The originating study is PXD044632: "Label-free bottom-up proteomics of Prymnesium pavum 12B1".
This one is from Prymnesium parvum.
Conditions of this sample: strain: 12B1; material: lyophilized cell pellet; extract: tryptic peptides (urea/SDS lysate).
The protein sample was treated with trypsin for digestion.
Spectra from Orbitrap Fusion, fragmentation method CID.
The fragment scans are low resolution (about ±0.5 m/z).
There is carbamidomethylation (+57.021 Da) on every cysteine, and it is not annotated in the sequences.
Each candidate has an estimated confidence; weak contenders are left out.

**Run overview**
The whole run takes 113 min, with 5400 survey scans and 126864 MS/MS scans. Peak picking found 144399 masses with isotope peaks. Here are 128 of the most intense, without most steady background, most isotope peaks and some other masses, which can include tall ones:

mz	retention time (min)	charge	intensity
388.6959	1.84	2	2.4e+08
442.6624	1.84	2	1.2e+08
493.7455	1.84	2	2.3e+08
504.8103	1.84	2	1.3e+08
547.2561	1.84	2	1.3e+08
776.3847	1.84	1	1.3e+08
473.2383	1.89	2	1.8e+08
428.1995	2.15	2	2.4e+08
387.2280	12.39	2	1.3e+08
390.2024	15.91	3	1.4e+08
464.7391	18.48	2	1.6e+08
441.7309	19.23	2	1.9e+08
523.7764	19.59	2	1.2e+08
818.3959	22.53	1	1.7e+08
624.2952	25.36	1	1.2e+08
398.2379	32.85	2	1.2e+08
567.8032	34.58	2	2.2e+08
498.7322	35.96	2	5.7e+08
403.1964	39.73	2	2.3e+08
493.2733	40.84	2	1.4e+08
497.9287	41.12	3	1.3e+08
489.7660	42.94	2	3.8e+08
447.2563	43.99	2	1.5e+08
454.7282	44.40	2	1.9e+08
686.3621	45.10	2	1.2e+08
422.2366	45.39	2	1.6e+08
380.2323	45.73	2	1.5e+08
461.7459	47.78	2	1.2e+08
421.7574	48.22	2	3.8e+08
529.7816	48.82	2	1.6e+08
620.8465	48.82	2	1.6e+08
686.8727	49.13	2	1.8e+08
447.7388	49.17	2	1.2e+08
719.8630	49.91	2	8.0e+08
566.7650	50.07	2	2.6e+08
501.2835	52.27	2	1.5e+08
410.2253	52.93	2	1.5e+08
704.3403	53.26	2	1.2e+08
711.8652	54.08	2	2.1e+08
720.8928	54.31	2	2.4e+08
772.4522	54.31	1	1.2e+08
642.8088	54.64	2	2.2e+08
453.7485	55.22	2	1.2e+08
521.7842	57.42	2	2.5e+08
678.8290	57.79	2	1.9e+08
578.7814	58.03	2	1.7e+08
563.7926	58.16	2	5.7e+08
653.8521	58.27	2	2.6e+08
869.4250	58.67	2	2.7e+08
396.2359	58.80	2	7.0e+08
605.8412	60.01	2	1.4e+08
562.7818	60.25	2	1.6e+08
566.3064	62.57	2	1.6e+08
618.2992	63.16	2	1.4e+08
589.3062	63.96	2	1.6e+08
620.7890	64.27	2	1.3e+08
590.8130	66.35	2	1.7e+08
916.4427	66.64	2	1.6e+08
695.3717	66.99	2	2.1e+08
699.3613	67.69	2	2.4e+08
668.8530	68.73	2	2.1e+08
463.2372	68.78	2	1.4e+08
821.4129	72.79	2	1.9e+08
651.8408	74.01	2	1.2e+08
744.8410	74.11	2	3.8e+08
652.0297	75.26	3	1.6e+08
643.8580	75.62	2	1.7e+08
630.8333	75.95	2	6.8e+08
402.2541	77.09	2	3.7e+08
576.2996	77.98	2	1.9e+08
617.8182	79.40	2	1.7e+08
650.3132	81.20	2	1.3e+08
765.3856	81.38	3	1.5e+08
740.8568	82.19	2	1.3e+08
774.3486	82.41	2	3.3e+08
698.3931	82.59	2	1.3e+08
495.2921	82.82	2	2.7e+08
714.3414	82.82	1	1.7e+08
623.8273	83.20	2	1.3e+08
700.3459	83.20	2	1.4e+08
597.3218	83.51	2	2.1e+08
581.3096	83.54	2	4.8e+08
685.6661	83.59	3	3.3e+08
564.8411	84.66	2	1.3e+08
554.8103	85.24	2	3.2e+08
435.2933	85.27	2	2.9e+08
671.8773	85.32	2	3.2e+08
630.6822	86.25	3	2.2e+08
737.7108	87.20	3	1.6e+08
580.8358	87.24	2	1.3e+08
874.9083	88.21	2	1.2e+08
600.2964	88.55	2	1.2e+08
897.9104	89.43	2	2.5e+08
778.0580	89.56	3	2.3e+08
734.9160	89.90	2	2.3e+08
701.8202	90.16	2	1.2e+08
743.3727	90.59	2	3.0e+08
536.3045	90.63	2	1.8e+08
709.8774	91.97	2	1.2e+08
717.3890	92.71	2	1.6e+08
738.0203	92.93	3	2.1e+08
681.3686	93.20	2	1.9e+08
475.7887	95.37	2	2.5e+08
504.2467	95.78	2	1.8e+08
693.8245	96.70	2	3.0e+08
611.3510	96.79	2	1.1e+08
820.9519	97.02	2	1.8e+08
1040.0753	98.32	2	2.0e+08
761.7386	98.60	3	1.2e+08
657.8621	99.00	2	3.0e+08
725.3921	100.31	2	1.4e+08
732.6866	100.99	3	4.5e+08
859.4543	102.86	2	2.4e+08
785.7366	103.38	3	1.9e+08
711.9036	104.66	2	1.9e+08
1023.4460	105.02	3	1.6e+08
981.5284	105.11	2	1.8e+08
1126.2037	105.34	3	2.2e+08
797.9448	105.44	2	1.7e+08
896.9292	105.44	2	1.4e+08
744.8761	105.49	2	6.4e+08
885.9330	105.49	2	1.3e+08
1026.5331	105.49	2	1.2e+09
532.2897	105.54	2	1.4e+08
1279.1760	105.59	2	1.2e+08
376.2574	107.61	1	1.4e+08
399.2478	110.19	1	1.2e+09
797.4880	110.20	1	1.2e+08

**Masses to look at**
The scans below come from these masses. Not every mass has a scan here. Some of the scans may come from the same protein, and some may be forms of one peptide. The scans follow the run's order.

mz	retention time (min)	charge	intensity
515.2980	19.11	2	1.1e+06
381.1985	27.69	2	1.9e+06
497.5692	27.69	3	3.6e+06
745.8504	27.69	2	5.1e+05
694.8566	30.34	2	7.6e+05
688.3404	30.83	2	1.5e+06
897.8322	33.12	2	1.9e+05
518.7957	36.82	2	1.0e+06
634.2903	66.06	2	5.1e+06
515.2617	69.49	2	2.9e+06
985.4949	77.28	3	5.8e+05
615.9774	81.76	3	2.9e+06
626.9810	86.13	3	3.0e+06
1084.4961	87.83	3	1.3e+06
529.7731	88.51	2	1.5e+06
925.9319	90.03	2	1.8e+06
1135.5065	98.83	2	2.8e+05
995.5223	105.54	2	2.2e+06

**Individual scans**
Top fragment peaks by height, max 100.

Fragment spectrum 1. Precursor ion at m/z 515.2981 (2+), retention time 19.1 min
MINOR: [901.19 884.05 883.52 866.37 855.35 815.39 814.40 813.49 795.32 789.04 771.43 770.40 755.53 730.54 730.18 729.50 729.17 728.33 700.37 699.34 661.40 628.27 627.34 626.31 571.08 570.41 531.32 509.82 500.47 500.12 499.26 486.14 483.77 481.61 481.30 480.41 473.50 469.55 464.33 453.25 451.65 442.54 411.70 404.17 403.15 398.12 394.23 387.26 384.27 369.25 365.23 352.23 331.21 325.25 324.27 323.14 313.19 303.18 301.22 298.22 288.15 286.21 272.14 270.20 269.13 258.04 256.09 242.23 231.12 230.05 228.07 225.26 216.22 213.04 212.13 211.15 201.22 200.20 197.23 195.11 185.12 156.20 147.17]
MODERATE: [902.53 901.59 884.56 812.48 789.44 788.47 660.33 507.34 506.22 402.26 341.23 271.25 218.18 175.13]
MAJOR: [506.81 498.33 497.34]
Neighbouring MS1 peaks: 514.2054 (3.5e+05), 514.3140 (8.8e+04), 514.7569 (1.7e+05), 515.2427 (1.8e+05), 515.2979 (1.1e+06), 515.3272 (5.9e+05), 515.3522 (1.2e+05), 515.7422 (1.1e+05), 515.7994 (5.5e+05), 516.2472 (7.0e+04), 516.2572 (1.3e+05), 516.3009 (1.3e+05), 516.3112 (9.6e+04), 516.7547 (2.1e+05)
Marked peaks:
147.17: y1 +K
218.18: y2 +A
402.26: y4 +AL
531.32: y5 +E
660.33: y6 +E
788.47: y7 +Q
901.59: y8 +I
242.23: b2 +KI
628.27: b5 +QEE
699.34: b6 +A
812.48: b7 +L
883.52: b8 +A
200.20: y2-H2O
770.40: y7-H2O
771.43: y7-NH3
884.56: y8-NH3
225.26: b2-NH3
352.23: b3-H2O
506.22: precursor-H2O++
403.15: y4 isotope
661.40: y6 isotope
700.37: b6 isotope
813.49: b7 isotope
902.53: y8 isotope
Best candidate: KIQEEALAK
Confidence: confident, 99%

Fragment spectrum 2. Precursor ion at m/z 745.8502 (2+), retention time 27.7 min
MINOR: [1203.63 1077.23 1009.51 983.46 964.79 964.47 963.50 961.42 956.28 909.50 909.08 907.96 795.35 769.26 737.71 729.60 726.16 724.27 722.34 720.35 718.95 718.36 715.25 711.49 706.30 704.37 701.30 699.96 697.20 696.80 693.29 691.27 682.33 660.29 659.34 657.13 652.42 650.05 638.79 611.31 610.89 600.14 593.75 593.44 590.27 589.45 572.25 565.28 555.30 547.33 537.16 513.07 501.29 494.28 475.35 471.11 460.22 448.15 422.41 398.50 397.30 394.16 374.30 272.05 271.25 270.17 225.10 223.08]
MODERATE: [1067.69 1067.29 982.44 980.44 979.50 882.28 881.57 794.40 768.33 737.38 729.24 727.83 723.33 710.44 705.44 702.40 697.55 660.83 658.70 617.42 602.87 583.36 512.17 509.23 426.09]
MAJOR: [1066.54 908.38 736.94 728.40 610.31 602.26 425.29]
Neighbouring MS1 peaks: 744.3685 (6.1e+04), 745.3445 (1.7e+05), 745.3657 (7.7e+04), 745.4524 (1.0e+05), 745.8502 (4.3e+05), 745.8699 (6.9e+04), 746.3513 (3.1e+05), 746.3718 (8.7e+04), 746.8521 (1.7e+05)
Marked peaks:
422.41: y3 +SCR
509.23: y4 +S
610.31: y5 +T
723.33: y6 +L
794.40: y7 +A
908.38: y8 +N
979.50: y9 +A
1066.54: y10 +S
1203.63: y11 +H
602.26: y11++
702.40: y13++ +SI
425.29: b4
512.17: b5 +S
583.36: b6 +A
697.55: b7 +N
768.33: b8 +A
881.57: b9 +L
982.44: b10 +T
705.44: y6-H2O
961.42: y9-H2O
270.17: b3-H2O
494.28: b5-H2O
565.28: b6-H2O
964.47: b10-H2O
397.30: a4
555.30: a6
736.94: precursor-H2O++
513.07: b5 isotope
724.27: y6 isotope
769.26: b8 isotope
980.44: y9 isotope
983.46: b10 isotope
Best candidate: SSIHSANALTSSCR
Confidence: confident, 99%

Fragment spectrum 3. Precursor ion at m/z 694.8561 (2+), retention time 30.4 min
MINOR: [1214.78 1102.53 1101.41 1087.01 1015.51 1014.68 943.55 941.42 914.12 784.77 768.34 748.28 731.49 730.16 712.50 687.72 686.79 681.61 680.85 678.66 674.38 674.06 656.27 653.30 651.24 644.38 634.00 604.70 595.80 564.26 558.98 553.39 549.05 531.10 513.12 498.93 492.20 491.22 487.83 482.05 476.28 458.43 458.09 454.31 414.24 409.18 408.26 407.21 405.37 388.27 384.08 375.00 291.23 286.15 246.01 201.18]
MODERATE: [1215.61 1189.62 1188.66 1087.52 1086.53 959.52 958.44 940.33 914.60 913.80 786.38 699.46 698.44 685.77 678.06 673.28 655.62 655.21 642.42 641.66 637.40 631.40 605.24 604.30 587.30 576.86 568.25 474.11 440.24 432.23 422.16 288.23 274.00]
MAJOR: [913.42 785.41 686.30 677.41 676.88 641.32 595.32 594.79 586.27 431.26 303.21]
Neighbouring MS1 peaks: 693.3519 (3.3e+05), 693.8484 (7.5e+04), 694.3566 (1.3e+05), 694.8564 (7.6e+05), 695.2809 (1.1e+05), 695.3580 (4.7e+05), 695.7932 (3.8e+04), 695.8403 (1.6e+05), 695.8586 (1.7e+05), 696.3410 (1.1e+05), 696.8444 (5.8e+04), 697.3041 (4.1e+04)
Marked peaks:
303.21: y2 +QR
431.26: y3 +Q
641.32: y5 +PL
698.44: y6 +G
785.41: y7 +S
913.42: y8 +Q
1014.68: y9 +T
1188.66: y11 +SS
594.79: y11++
644.38: y12++ +V
201.18: b2 +TV
288.23: b3 +S
476.28: b5 +ST
604.30: b6 +Q
748.28: b8 +SG
958.44: b10 +PL
1086.53: b11 +Q
286.15: y2-NH3
414.24: y3-NH3
768.34: y7-NH3
586.27: b6-H2O
673.28: b7-H2O
686.30: precursor-H2O++
432.23: y3 isotope
699.46: y6 isotope
786.38: y7 isotope
1189.62: y11 isotope
Best candidate: TVSSTQSGPLQQR
Confidence: confident, 99%

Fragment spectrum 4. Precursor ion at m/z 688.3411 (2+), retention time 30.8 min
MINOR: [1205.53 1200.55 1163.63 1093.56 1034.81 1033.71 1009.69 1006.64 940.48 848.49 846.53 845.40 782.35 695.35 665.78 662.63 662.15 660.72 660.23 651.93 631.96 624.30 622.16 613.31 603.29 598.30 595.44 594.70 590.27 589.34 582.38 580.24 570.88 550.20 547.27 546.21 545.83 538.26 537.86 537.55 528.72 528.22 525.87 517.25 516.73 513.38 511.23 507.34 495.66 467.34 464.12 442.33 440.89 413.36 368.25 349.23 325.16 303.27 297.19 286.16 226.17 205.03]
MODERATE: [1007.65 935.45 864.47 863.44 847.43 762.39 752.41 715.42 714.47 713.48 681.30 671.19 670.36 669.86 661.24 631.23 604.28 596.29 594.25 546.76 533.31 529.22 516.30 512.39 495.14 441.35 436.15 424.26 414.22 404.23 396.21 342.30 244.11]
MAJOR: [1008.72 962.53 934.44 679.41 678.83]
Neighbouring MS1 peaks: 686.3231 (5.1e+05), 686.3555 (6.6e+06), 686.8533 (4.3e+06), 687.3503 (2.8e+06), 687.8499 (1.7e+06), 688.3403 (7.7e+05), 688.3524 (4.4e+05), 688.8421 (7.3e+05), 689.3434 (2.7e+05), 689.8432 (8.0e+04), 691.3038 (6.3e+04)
Marked peaks:
349.23: y3 +SSR
436.15: y4 +S
507.34: y5 +A
594.25: y6 +S
681.30: y7 +S
752.41: y8 +A
962.53: y10 +PI
1205.53: y12 +DQ
603.29: y12++
286.16: b3 +AVD
414.22: b4 +Q
511.23: b5 +P
624.30: b6 +I
695.35: b7 +A
782.35: b8 +S
940.48: b10 +SA
244.11: y2-H2O
847.43: y9-H2O
396.21: b4-H2O
596.29: a6
679.41: precursor-H2O++
Best candidate: AVDQPIASSASSSR
Confidence: confident, 99%

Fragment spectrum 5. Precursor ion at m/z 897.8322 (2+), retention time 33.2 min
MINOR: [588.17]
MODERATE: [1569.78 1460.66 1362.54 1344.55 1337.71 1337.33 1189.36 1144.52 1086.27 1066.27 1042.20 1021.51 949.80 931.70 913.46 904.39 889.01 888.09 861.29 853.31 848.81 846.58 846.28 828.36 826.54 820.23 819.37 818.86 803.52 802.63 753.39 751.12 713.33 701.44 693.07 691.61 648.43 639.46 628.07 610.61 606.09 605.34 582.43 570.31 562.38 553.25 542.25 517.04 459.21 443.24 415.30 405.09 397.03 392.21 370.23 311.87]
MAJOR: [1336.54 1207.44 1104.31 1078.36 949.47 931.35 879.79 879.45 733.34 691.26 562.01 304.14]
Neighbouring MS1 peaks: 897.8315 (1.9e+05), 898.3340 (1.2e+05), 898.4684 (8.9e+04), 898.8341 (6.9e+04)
Marked peaks:
304.14: y2 +ER
562.01: y4 +EE
691.26: y5 +E
820.23: y6 +E
949.47: y7 +E
1078.36: y8 +E
1207.44: y9 +E
1336.54: y10 +E
733.34: y11++ +E
459.21: b4
588.17: b5 +E
846.28: b7 +EE
1104.31: b9 +EE
1362.54: b11 +EE
1189.36: y9-H2O
570.31: b5-H2O
828.36: b7-H2O
1086.27: b9-H2O
1344.55: b11-H2O
Best candidate: AEEEEEEEEEEEER
Confidence: confident, 99%

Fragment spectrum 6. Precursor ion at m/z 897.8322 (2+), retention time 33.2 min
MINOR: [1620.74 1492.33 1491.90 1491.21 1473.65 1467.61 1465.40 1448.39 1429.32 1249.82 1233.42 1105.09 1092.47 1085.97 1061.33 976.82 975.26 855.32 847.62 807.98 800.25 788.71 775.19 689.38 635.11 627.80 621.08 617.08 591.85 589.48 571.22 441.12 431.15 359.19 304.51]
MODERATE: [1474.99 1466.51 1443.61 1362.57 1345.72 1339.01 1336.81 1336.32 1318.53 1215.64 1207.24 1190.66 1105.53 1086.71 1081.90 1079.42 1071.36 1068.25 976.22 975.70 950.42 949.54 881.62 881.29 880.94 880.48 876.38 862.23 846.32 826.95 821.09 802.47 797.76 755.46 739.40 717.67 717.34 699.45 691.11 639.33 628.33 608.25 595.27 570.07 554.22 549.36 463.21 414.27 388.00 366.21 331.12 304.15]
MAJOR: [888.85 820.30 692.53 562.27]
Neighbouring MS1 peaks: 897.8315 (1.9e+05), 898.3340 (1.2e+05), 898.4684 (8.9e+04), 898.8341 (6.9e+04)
Same precursor as scan 5 and at about the same time. Shared peaks include scan 5's b7, b11, y2, y4, y5, y6 and y7.
Marked peaks:
304.15: y2 +ER
562.27: y4 +EE
691.11: y5 +E
820.30: y6 +E
949.54: y7 +E
1465.40: y11
717.34: b6
846.32: b7 +E
975.26: b8 +E
1233.42: b10 +EE
1362.57: b11 +E
1620.74: b13 +EE
1061.33: y8-NH3
1318.53: y10-H2O
441.12: b4-H2O
1473.65: b12-H2O
431.15: a4
689.38: a6
888.85: precursor-H2O++
950.42: y7 isotope
Best candidate: AEEEEEEEEEEEER
Confidence: confident, 99%

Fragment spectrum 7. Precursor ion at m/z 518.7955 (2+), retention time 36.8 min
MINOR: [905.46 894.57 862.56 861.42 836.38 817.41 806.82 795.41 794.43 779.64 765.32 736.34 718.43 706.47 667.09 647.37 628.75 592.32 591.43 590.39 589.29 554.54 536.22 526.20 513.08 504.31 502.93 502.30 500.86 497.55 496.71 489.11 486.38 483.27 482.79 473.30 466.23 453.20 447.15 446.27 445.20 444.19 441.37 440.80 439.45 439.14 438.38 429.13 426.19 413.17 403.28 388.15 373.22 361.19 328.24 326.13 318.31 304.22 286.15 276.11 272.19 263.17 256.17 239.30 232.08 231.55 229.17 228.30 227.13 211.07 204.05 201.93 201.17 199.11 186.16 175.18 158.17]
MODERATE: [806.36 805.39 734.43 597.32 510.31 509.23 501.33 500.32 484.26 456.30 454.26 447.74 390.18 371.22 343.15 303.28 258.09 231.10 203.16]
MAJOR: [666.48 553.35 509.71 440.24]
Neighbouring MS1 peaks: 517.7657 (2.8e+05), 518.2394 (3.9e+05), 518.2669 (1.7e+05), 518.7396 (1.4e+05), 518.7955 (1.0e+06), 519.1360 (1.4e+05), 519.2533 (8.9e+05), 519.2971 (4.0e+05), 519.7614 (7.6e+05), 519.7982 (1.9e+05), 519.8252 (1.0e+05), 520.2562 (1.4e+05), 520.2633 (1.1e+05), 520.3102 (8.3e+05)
Marked peaks:
175.18: y1 +R
303.28: y2 +Q
440.24: y3 +H
553.35: y4 +L
666.48: y5 +I
390.18: y6++ +L
894.57: y7 +D
447.74: y7++
258.09: b3 +AAD
371.22: b4 +L
484.26: b5 +I
597.32: b6 +L
734.43: b7 +H
862.56: b8 +Q
286.15: y2-NH3
466.23: b5-H2O
456.30: a5
509.71: precursor-H2O++
554.54: y4 isotope
Best candidate: AADLILHQR
Confidence: confident, 99%

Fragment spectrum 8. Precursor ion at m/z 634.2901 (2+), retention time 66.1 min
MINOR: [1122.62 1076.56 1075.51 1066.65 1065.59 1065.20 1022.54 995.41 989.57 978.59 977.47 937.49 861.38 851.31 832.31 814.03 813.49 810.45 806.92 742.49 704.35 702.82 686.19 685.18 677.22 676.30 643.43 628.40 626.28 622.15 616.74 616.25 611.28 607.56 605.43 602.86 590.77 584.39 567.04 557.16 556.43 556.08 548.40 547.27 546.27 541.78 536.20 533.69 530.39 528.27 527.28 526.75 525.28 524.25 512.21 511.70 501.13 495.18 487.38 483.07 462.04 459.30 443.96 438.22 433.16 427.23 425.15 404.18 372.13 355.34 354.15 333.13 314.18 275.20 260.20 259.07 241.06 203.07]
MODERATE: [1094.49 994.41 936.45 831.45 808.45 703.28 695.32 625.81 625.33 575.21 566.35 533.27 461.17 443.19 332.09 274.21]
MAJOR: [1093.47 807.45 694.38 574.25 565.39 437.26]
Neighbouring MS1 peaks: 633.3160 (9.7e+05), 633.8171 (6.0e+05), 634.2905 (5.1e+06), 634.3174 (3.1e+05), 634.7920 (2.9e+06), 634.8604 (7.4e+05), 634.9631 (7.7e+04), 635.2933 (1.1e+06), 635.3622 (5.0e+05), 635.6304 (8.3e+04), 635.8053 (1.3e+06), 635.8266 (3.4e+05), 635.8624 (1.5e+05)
Marked peaks:
274.21: y2 +VR
437.26: y3 +Y
565.39: y4 +Q
694.38: y5 +E
807.45: y6 +I
936.45: y7 +E
1065.59: y8 +E
533.27: y8++
203.07: b2 +SD
332.09: b3 +E
461.17: b4 +E
574.25: b5 +I
703.28: b6 +E
831.45: b7 +Q
994.41: b8 +Y
1093.47: b9 +V
676.30: y5-H2O
443.19: b4-H2O
685.18: b6-H2O
977.47: b8-NH3
1075.51: b9-H2O
433.16: a4
546.27: a5
625.33: precursor-H2O++
438.22: y3 isotope
462.04: b4 isotope
566.35: y4 isotope
575.21: b5 isotope
686.19: b6-H2O isotope
695.32: y5 isotope
704.35: b6 isotope
808.45: y6 isotope
832.31: b7 isotope
937.49: y7 isotope
978.59: b8-NH3 isotope
995.41: b8 isotope
1066.65: y8 isotope
1094.49: b9 isotope
Best candidate: SDEEIEQYVR
Confidence: confident, 99%

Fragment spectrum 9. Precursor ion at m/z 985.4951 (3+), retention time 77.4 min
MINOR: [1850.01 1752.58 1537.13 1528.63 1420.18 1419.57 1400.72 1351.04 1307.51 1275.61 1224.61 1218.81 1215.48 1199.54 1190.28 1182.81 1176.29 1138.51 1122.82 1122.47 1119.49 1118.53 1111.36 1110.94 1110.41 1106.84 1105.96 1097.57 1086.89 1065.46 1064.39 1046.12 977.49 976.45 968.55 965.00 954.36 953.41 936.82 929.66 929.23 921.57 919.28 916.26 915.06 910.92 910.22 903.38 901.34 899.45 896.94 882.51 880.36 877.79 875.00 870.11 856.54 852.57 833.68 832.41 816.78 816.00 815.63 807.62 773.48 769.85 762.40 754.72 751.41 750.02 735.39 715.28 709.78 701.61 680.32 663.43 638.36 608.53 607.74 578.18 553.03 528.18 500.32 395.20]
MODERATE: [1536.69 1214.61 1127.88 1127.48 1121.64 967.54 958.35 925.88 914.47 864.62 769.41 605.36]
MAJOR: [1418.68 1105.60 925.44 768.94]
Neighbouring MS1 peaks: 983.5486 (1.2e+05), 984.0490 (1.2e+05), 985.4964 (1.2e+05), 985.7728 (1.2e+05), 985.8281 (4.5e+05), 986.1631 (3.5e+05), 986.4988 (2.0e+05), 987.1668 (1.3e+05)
Marked peaks:
605.36: y5
832.41: y7 +QV
929.66: y8 +P
1127.48: y10 +PT
1214.61: y11 +S
1536.69: y15
768.94: y15++
833.68: y16++ +E
1850.01: y18 +PS
925.44: y18++
1046.12: y20++ +LQ
680.32: b7
751.41: b8 +A
864.62: b9 +L
1105.60: b11 +LQ
1418.68: b14 +PSE
709.78: b14++
1275.61: b26++
1400.72: b14-H2O
914.47: b19++ or y27+++
1215.48: y11 isotope
1419.57: b14 isotope
Best candidate: TLHAAGEALLQPSEPPGASPTPQVAETER
Confidence: confident, 99%

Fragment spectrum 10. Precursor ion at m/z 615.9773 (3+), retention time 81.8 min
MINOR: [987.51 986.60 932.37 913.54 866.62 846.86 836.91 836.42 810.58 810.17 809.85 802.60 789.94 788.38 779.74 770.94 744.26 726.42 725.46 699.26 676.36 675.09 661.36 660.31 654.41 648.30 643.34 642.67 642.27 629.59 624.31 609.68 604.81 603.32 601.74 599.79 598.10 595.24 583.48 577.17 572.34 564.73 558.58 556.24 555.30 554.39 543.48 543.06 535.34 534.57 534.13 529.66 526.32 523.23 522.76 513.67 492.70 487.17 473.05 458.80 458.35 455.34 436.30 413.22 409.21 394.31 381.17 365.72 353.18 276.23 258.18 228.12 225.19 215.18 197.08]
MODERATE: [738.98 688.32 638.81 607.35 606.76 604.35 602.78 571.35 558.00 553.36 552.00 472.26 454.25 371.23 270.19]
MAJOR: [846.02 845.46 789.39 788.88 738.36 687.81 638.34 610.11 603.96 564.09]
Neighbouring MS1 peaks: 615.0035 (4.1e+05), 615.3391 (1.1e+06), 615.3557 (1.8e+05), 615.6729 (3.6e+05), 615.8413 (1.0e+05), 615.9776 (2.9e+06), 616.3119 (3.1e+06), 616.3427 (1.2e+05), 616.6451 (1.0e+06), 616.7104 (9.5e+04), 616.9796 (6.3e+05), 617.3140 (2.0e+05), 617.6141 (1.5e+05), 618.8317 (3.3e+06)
Marked peaks:
276.23: y2 +TR
413.22: y3 +H
526.32: y4 +L
602.78: y10++
638.34: y11++ +A
687.81: y12++ +V
738.36: y13++ +T
788.88: y14++ +T
845.46: y15++ +L
564.09: y15+++
270.19: b3 +GVL
371.23: b4 +T
472.26: b5 +T
571.35: b6 +V
454.25: b5-H2O
553.36: b6-H2O
610.11: precursor-H2O+++
455.34: b5-H2O isotope
554.39: b6-H2O isotope
572.34: b6 isotope
Best candidate: GVLTTVACEQGGFLHTR
Confidence: confident, 99%

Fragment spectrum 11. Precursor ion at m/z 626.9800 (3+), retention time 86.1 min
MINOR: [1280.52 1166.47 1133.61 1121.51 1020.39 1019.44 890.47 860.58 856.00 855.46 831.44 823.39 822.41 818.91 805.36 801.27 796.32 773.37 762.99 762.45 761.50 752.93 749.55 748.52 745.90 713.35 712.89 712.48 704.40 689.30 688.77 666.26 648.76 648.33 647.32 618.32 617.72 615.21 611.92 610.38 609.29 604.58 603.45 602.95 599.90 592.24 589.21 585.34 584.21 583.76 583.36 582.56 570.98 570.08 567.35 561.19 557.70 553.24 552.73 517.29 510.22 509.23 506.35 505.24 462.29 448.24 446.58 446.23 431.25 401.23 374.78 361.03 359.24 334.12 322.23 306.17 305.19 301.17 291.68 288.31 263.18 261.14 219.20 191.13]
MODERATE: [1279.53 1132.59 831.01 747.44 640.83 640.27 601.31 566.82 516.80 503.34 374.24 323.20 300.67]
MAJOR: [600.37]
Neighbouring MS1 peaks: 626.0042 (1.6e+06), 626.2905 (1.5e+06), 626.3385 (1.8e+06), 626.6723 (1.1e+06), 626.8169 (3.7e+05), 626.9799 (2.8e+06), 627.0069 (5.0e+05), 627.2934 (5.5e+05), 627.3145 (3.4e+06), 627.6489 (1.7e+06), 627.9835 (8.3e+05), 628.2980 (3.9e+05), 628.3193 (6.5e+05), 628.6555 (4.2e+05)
Marked peaks:
359.24: y3 +AIR
503.34: y5 +GS
600.37: y6 +P
300.67: y6++
747.44: y7 +F
374.24: y7++
831.01: y15++
1019.44: b9
510.22: b9++
1132.59: b10 +I
566.82: b10++
1279.53: b11 +F
640.27: b11++
688.77: b12++ +P
796.32: b15++ +GSA
601.31: y6 isotope
748.52: y7 isotope
1020.39: b9 isotope
1133.61: b10 isotope
1280.52: b11 isotope
Best candidate: AFDDVRGEEIFPGSAIR
Confidence: confident, 99%

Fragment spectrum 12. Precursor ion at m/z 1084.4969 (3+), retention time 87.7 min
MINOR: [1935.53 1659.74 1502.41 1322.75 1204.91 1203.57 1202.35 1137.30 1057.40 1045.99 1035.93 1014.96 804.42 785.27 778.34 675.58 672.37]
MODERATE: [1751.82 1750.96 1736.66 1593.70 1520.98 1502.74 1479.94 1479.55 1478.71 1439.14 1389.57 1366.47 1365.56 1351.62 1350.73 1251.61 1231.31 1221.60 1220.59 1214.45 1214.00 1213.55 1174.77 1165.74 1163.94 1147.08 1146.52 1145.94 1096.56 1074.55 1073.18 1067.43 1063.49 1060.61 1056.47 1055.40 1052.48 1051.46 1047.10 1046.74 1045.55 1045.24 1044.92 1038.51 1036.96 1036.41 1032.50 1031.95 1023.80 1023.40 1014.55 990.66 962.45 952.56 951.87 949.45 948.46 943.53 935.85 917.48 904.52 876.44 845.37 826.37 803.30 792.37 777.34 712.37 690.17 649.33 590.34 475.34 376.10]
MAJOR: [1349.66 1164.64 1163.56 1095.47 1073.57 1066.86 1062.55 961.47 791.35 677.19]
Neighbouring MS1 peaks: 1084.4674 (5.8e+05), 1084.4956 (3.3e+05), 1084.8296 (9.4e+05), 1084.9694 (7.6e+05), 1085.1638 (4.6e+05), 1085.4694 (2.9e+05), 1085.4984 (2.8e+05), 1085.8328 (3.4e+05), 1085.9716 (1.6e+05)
Marked peaks:
376.10: y4
475.34: y5 +V
590.34: y6 +D
677.19: y7 +S
791.35: y8 +N
904.52: y9 +L
961.47: y10 +G
1062.55: y11 +T
1163.56: y12 +T
1349.66: y13 +W
1478.71: y14 +E
1214.00: y23++
1520.98: y28++
826.37: b7
1051.46: b9 +PQ
1659.74: b15
951.87: b17++ +NE
1044.92: b18++ +W
1095.47: b19++ +T
1145.94: b20++ +T
1174.77: b21++ +G
1231.31: b22++ +L
1389.57: b25++ +NSD
1439.14: b26++ +V
1035.93: b18-H2O++
1322.75: b24-H2O++
792.37: y8 isotope
962.45: y10 isotope
1052.48: b9 isotope
1063.49: y11 isotope
1350.73: y13 isotope
1479.55: y14 isotope
Best candidate: NPPKPYEPQTFSDGTNEWTTGLNSDVGGSR
Confidence: confident, 99%

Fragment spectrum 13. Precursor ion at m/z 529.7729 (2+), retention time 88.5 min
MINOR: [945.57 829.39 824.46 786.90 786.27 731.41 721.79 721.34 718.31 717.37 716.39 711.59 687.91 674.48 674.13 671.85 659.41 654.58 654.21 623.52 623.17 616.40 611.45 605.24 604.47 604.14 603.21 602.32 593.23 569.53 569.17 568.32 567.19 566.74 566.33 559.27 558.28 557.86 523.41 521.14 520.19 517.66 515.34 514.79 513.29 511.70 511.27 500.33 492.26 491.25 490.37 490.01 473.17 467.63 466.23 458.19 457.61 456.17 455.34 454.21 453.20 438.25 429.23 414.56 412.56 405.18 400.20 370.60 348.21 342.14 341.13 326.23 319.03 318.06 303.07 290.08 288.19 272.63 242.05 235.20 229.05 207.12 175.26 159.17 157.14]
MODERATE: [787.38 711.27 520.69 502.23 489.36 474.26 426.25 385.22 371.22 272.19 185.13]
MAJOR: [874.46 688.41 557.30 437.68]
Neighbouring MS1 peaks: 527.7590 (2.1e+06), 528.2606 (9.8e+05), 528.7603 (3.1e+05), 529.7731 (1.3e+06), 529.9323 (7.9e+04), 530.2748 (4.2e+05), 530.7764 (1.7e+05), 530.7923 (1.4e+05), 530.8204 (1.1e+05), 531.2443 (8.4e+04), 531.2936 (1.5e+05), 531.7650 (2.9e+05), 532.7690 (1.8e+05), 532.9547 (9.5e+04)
Marked peaks:
272.19: y2 +PR
385.22: y3 +L
500.33: y4 +D
557.30: y5 +G
688.41: y6 +M
874.46: y7 +W
437.68: y7++
945.57: y8 +A
185.13: b2 +IA
371.22: b3 +W
502.23: b4 +M
559.27: b5 +G
787.38: b7 +DL
474.26: a4
520.69: precursor-H2O++
159.17: immonium W
Best candidate: IAWMGDLPR
Confidence: confident, 99%

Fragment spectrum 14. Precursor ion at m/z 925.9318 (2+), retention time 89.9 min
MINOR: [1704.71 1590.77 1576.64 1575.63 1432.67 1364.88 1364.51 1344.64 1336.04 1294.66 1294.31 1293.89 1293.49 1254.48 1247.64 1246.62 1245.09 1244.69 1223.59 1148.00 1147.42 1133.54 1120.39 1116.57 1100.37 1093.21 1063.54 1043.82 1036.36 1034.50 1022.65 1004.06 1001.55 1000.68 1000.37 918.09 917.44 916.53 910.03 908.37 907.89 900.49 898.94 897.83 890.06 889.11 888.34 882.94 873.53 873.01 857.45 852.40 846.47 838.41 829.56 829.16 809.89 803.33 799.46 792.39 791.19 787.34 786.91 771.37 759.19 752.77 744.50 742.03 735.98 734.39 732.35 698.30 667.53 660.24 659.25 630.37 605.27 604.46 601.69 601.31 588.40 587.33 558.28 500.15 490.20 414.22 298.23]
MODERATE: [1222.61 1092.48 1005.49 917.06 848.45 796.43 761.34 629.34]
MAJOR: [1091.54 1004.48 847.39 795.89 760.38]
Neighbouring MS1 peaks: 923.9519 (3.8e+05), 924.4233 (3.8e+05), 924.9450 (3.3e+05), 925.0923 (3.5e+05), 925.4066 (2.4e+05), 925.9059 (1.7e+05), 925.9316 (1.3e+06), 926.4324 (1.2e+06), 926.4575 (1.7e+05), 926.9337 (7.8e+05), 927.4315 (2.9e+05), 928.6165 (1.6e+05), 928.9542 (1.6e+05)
Marked peaks:
490.20: y4
604.46: y5 +N
792.39: y7 +GM
1004.48: y9 +PD
1091.54: y10 +S
1222.61: y11 +M
1293.49: y12 +A
1590.77: y15 +PEA
795.89: y15++
852.40: y16++ +L
558.28: b5
629.34: b6 +A
760.38: b7 +M
847.39: b8 +S
1116.57: b11 +PDG
1247.64: b12 +M
1575.63: b15 +NTL
1704.71: b16 +E
587.33: y5-NH3
1344.64: b13-NH3
601.31: a6
732.35: a7
787.34: y15-H2O++ or y15-NH3++
917.06: precursor-H2O++
630.37: b6 isotope
761.34: b7 isotope
848.45: b8 isotope
1005.49: y9 isotope
1092.48: y10 isotope
1223.59: y11 isotope
Best candidate: FLPEAAMSPDGMNTLEK
Confidence: confident, 99%

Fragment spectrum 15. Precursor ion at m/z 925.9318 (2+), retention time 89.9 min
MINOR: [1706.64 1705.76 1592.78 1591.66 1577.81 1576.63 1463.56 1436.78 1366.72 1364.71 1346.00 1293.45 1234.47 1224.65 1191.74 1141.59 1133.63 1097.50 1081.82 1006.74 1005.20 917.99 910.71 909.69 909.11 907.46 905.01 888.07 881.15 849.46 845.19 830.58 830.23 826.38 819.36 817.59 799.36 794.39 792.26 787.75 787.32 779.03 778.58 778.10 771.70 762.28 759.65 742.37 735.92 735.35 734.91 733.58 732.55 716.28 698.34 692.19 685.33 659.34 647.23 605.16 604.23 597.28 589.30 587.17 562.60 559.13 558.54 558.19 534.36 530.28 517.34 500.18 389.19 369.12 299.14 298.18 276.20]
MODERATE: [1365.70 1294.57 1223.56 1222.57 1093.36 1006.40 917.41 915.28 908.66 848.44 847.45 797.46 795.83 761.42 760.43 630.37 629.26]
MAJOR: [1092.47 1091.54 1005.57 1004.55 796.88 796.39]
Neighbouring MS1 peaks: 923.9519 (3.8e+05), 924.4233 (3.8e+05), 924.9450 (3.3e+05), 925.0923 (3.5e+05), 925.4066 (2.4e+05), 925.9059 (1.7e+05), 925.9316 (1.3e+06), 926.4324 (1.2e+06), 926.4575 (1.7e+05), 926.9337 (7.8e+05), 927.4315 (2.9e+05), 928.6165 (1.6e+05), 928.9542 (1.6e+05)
The same precursor as scan 14 and at about the same time. Shared peaks include that scan's b6, b7, b8, y5, y9, y10, y11 and y15++.
Marked peaks:
276.20: y2 +EK
389.19: y3 +L
604.23: y5 +NT
735.35: y6 +M
907.46: y8 +DG
1004.55: y9 +P
1091.54: y10 +S
1222.57: y11 +M
1364.71: y13 +AA
795.83: y15++ +PE
629.26: b6
760.43: b7 +M
847.45: b8 +S
742.37: b7-H2O
530.28: a5
Best candidate: FLPEAAMSPDGMNTLEK
Confidence: confident, 99%

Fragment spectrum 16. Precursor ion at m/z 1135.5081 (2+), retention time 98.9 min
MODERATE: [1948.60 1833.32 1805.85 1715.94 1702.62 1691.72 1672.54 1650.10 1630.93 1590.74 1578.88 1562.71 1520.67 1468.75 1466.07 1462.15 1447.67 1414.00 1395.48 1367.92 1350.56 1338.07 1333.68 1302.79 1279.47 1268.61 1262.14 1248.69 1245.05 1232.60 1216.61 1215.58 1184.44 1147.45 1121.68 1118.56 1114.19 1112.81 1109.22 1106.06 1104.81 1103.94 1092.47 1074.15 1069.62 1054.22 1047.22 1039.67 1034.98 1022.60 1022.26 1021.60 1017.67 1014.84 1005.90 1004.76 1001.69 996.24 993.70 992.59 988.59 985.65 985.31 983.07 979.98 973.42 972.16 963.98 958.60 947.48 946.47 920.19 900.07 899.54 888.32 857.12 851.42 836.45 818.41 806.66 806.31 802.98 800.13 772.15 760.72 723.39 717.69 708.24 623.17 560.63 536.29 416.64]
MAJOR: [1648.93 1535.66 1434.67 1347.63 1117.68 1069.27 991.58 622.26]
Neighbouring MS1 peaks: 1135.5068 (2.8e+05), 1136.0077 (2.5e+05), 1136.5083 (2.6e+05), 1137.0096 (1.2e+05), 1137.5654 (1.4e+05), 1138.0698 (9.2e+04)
Marked peaks:
622.26: y5
806.31: y7 +AI
991.58: y9 +AN
1232.60: y11 +QL
1347.63: y12 +D
1434.67: y13 +S
1562.71: y14 +Q
1805.85: y17 +DGA
988.59: y19++ +GL
1054.22: y20++ +M
708.24: b7
836.45: b8 +Q
1279.47: b12
1350.56: b13 +A
1535.66: b15 +NA
973.42: y9-H2O
1215.58: y11-NH3
818.41: b8-H2O
1447.67: b14-NH3
623.17: y5 isotope
992.59: y9 isotope
Best candidate: YMGLDGAQSDQLANAITDCAR
Confidence: confident, 99%

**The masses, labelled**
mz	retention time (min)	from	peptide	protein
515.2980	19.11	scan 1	KIQEEALAK	Uncharacterized protein (A0AB34K339)
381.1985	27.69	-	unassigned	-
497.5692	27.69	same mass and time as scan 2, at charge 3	SSIHSANALTSSCR	Glucose-methanol-choline oxidoreductase N-terminal domain-containing protein (A0AB34IGA6)
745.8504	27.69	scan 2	SSIHSANALTSSCR	Glucose-methanol-choline oxidoreductase N-terminal domain-containing protein (A0AB34IGA6)
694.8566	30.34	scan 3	TVSSTQSGPLQQR	Uncharacterized protein (A0AB34K8E2)
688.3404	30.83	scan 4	AVDQPIASSASSSR	Uncharacterized protein (A0AB34K8E2)
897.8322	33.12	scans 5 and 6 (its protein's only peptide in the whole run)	AEEEEEEEEEEEER	Chromo domain-containing protein (A0AB34JMJ5) (rests on one peptide)
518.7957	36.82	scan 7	AADLILHQR	Glucose-methanol-choline oxidoreductase N-terminal domain-containing protein (A0AB34IGA6)
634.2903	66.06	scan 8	SDEEIEQYVR	Glucose-methanol-choline oxidoreductase N-terminal domain-containing protein (A0AB34IGA6)
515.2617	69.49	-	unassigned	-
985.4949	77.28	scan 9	TLHAAGEALLQPSEPPGASPTPQVAETER	Uncharacterized protein (A0AB34K8E2)
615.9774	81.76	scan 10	GVLTTVACEQGGFLHTR	Glucose-methanol-choline oxidoreductase N-terminal domain-containing protein (A0AB34IGA6)
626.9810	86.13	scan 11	AFDDVRGEEIFPGSAIR	Glucose-methanol-choline oxidoreductase N-terminal domain-containing protein (A0AB34IGA6)
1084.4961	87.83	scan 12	NPPKPYEPQTFSDGTNEWTTGLNSDVGGSR	SAM domain-containing protein (A0AB34IPP8)
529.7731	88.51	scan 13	IAWMGDLPR	Uncharacterized protein (A0AB34K8E2)
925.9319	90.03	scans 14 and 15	FLPEAAMSPDGMNTLEK	Glucose-methanol-choline oxidoreductase N-terminal domain-containing protein (A0AB34IGA6)
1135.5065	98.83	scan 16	YMGLDGAQSDQLANAITDCAR	Uncharacterized protein (A0AB34K8E2)
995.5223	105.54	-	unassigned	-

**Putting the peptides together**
- Scans 2, 7, 8, 10, 11, 14 and 15: 6 peptides of Glucose-methanol-choline oxidoreductase N-terminal domain-containing protein (AB1Y20_016474, A0AB34IGA6). These scans cover residues 386-402, 414-430, 500-540 and 590-598 of its 621 residues.
- Scans 3, 4, 9, 13 and 16: 5 peptides of Uncharacterized protein (AB1Y20_010262, A0AB34K8E2). These scans cover residues 74-87, 126-134, 177-205, 399-411 and 490-510 of its 650 residues.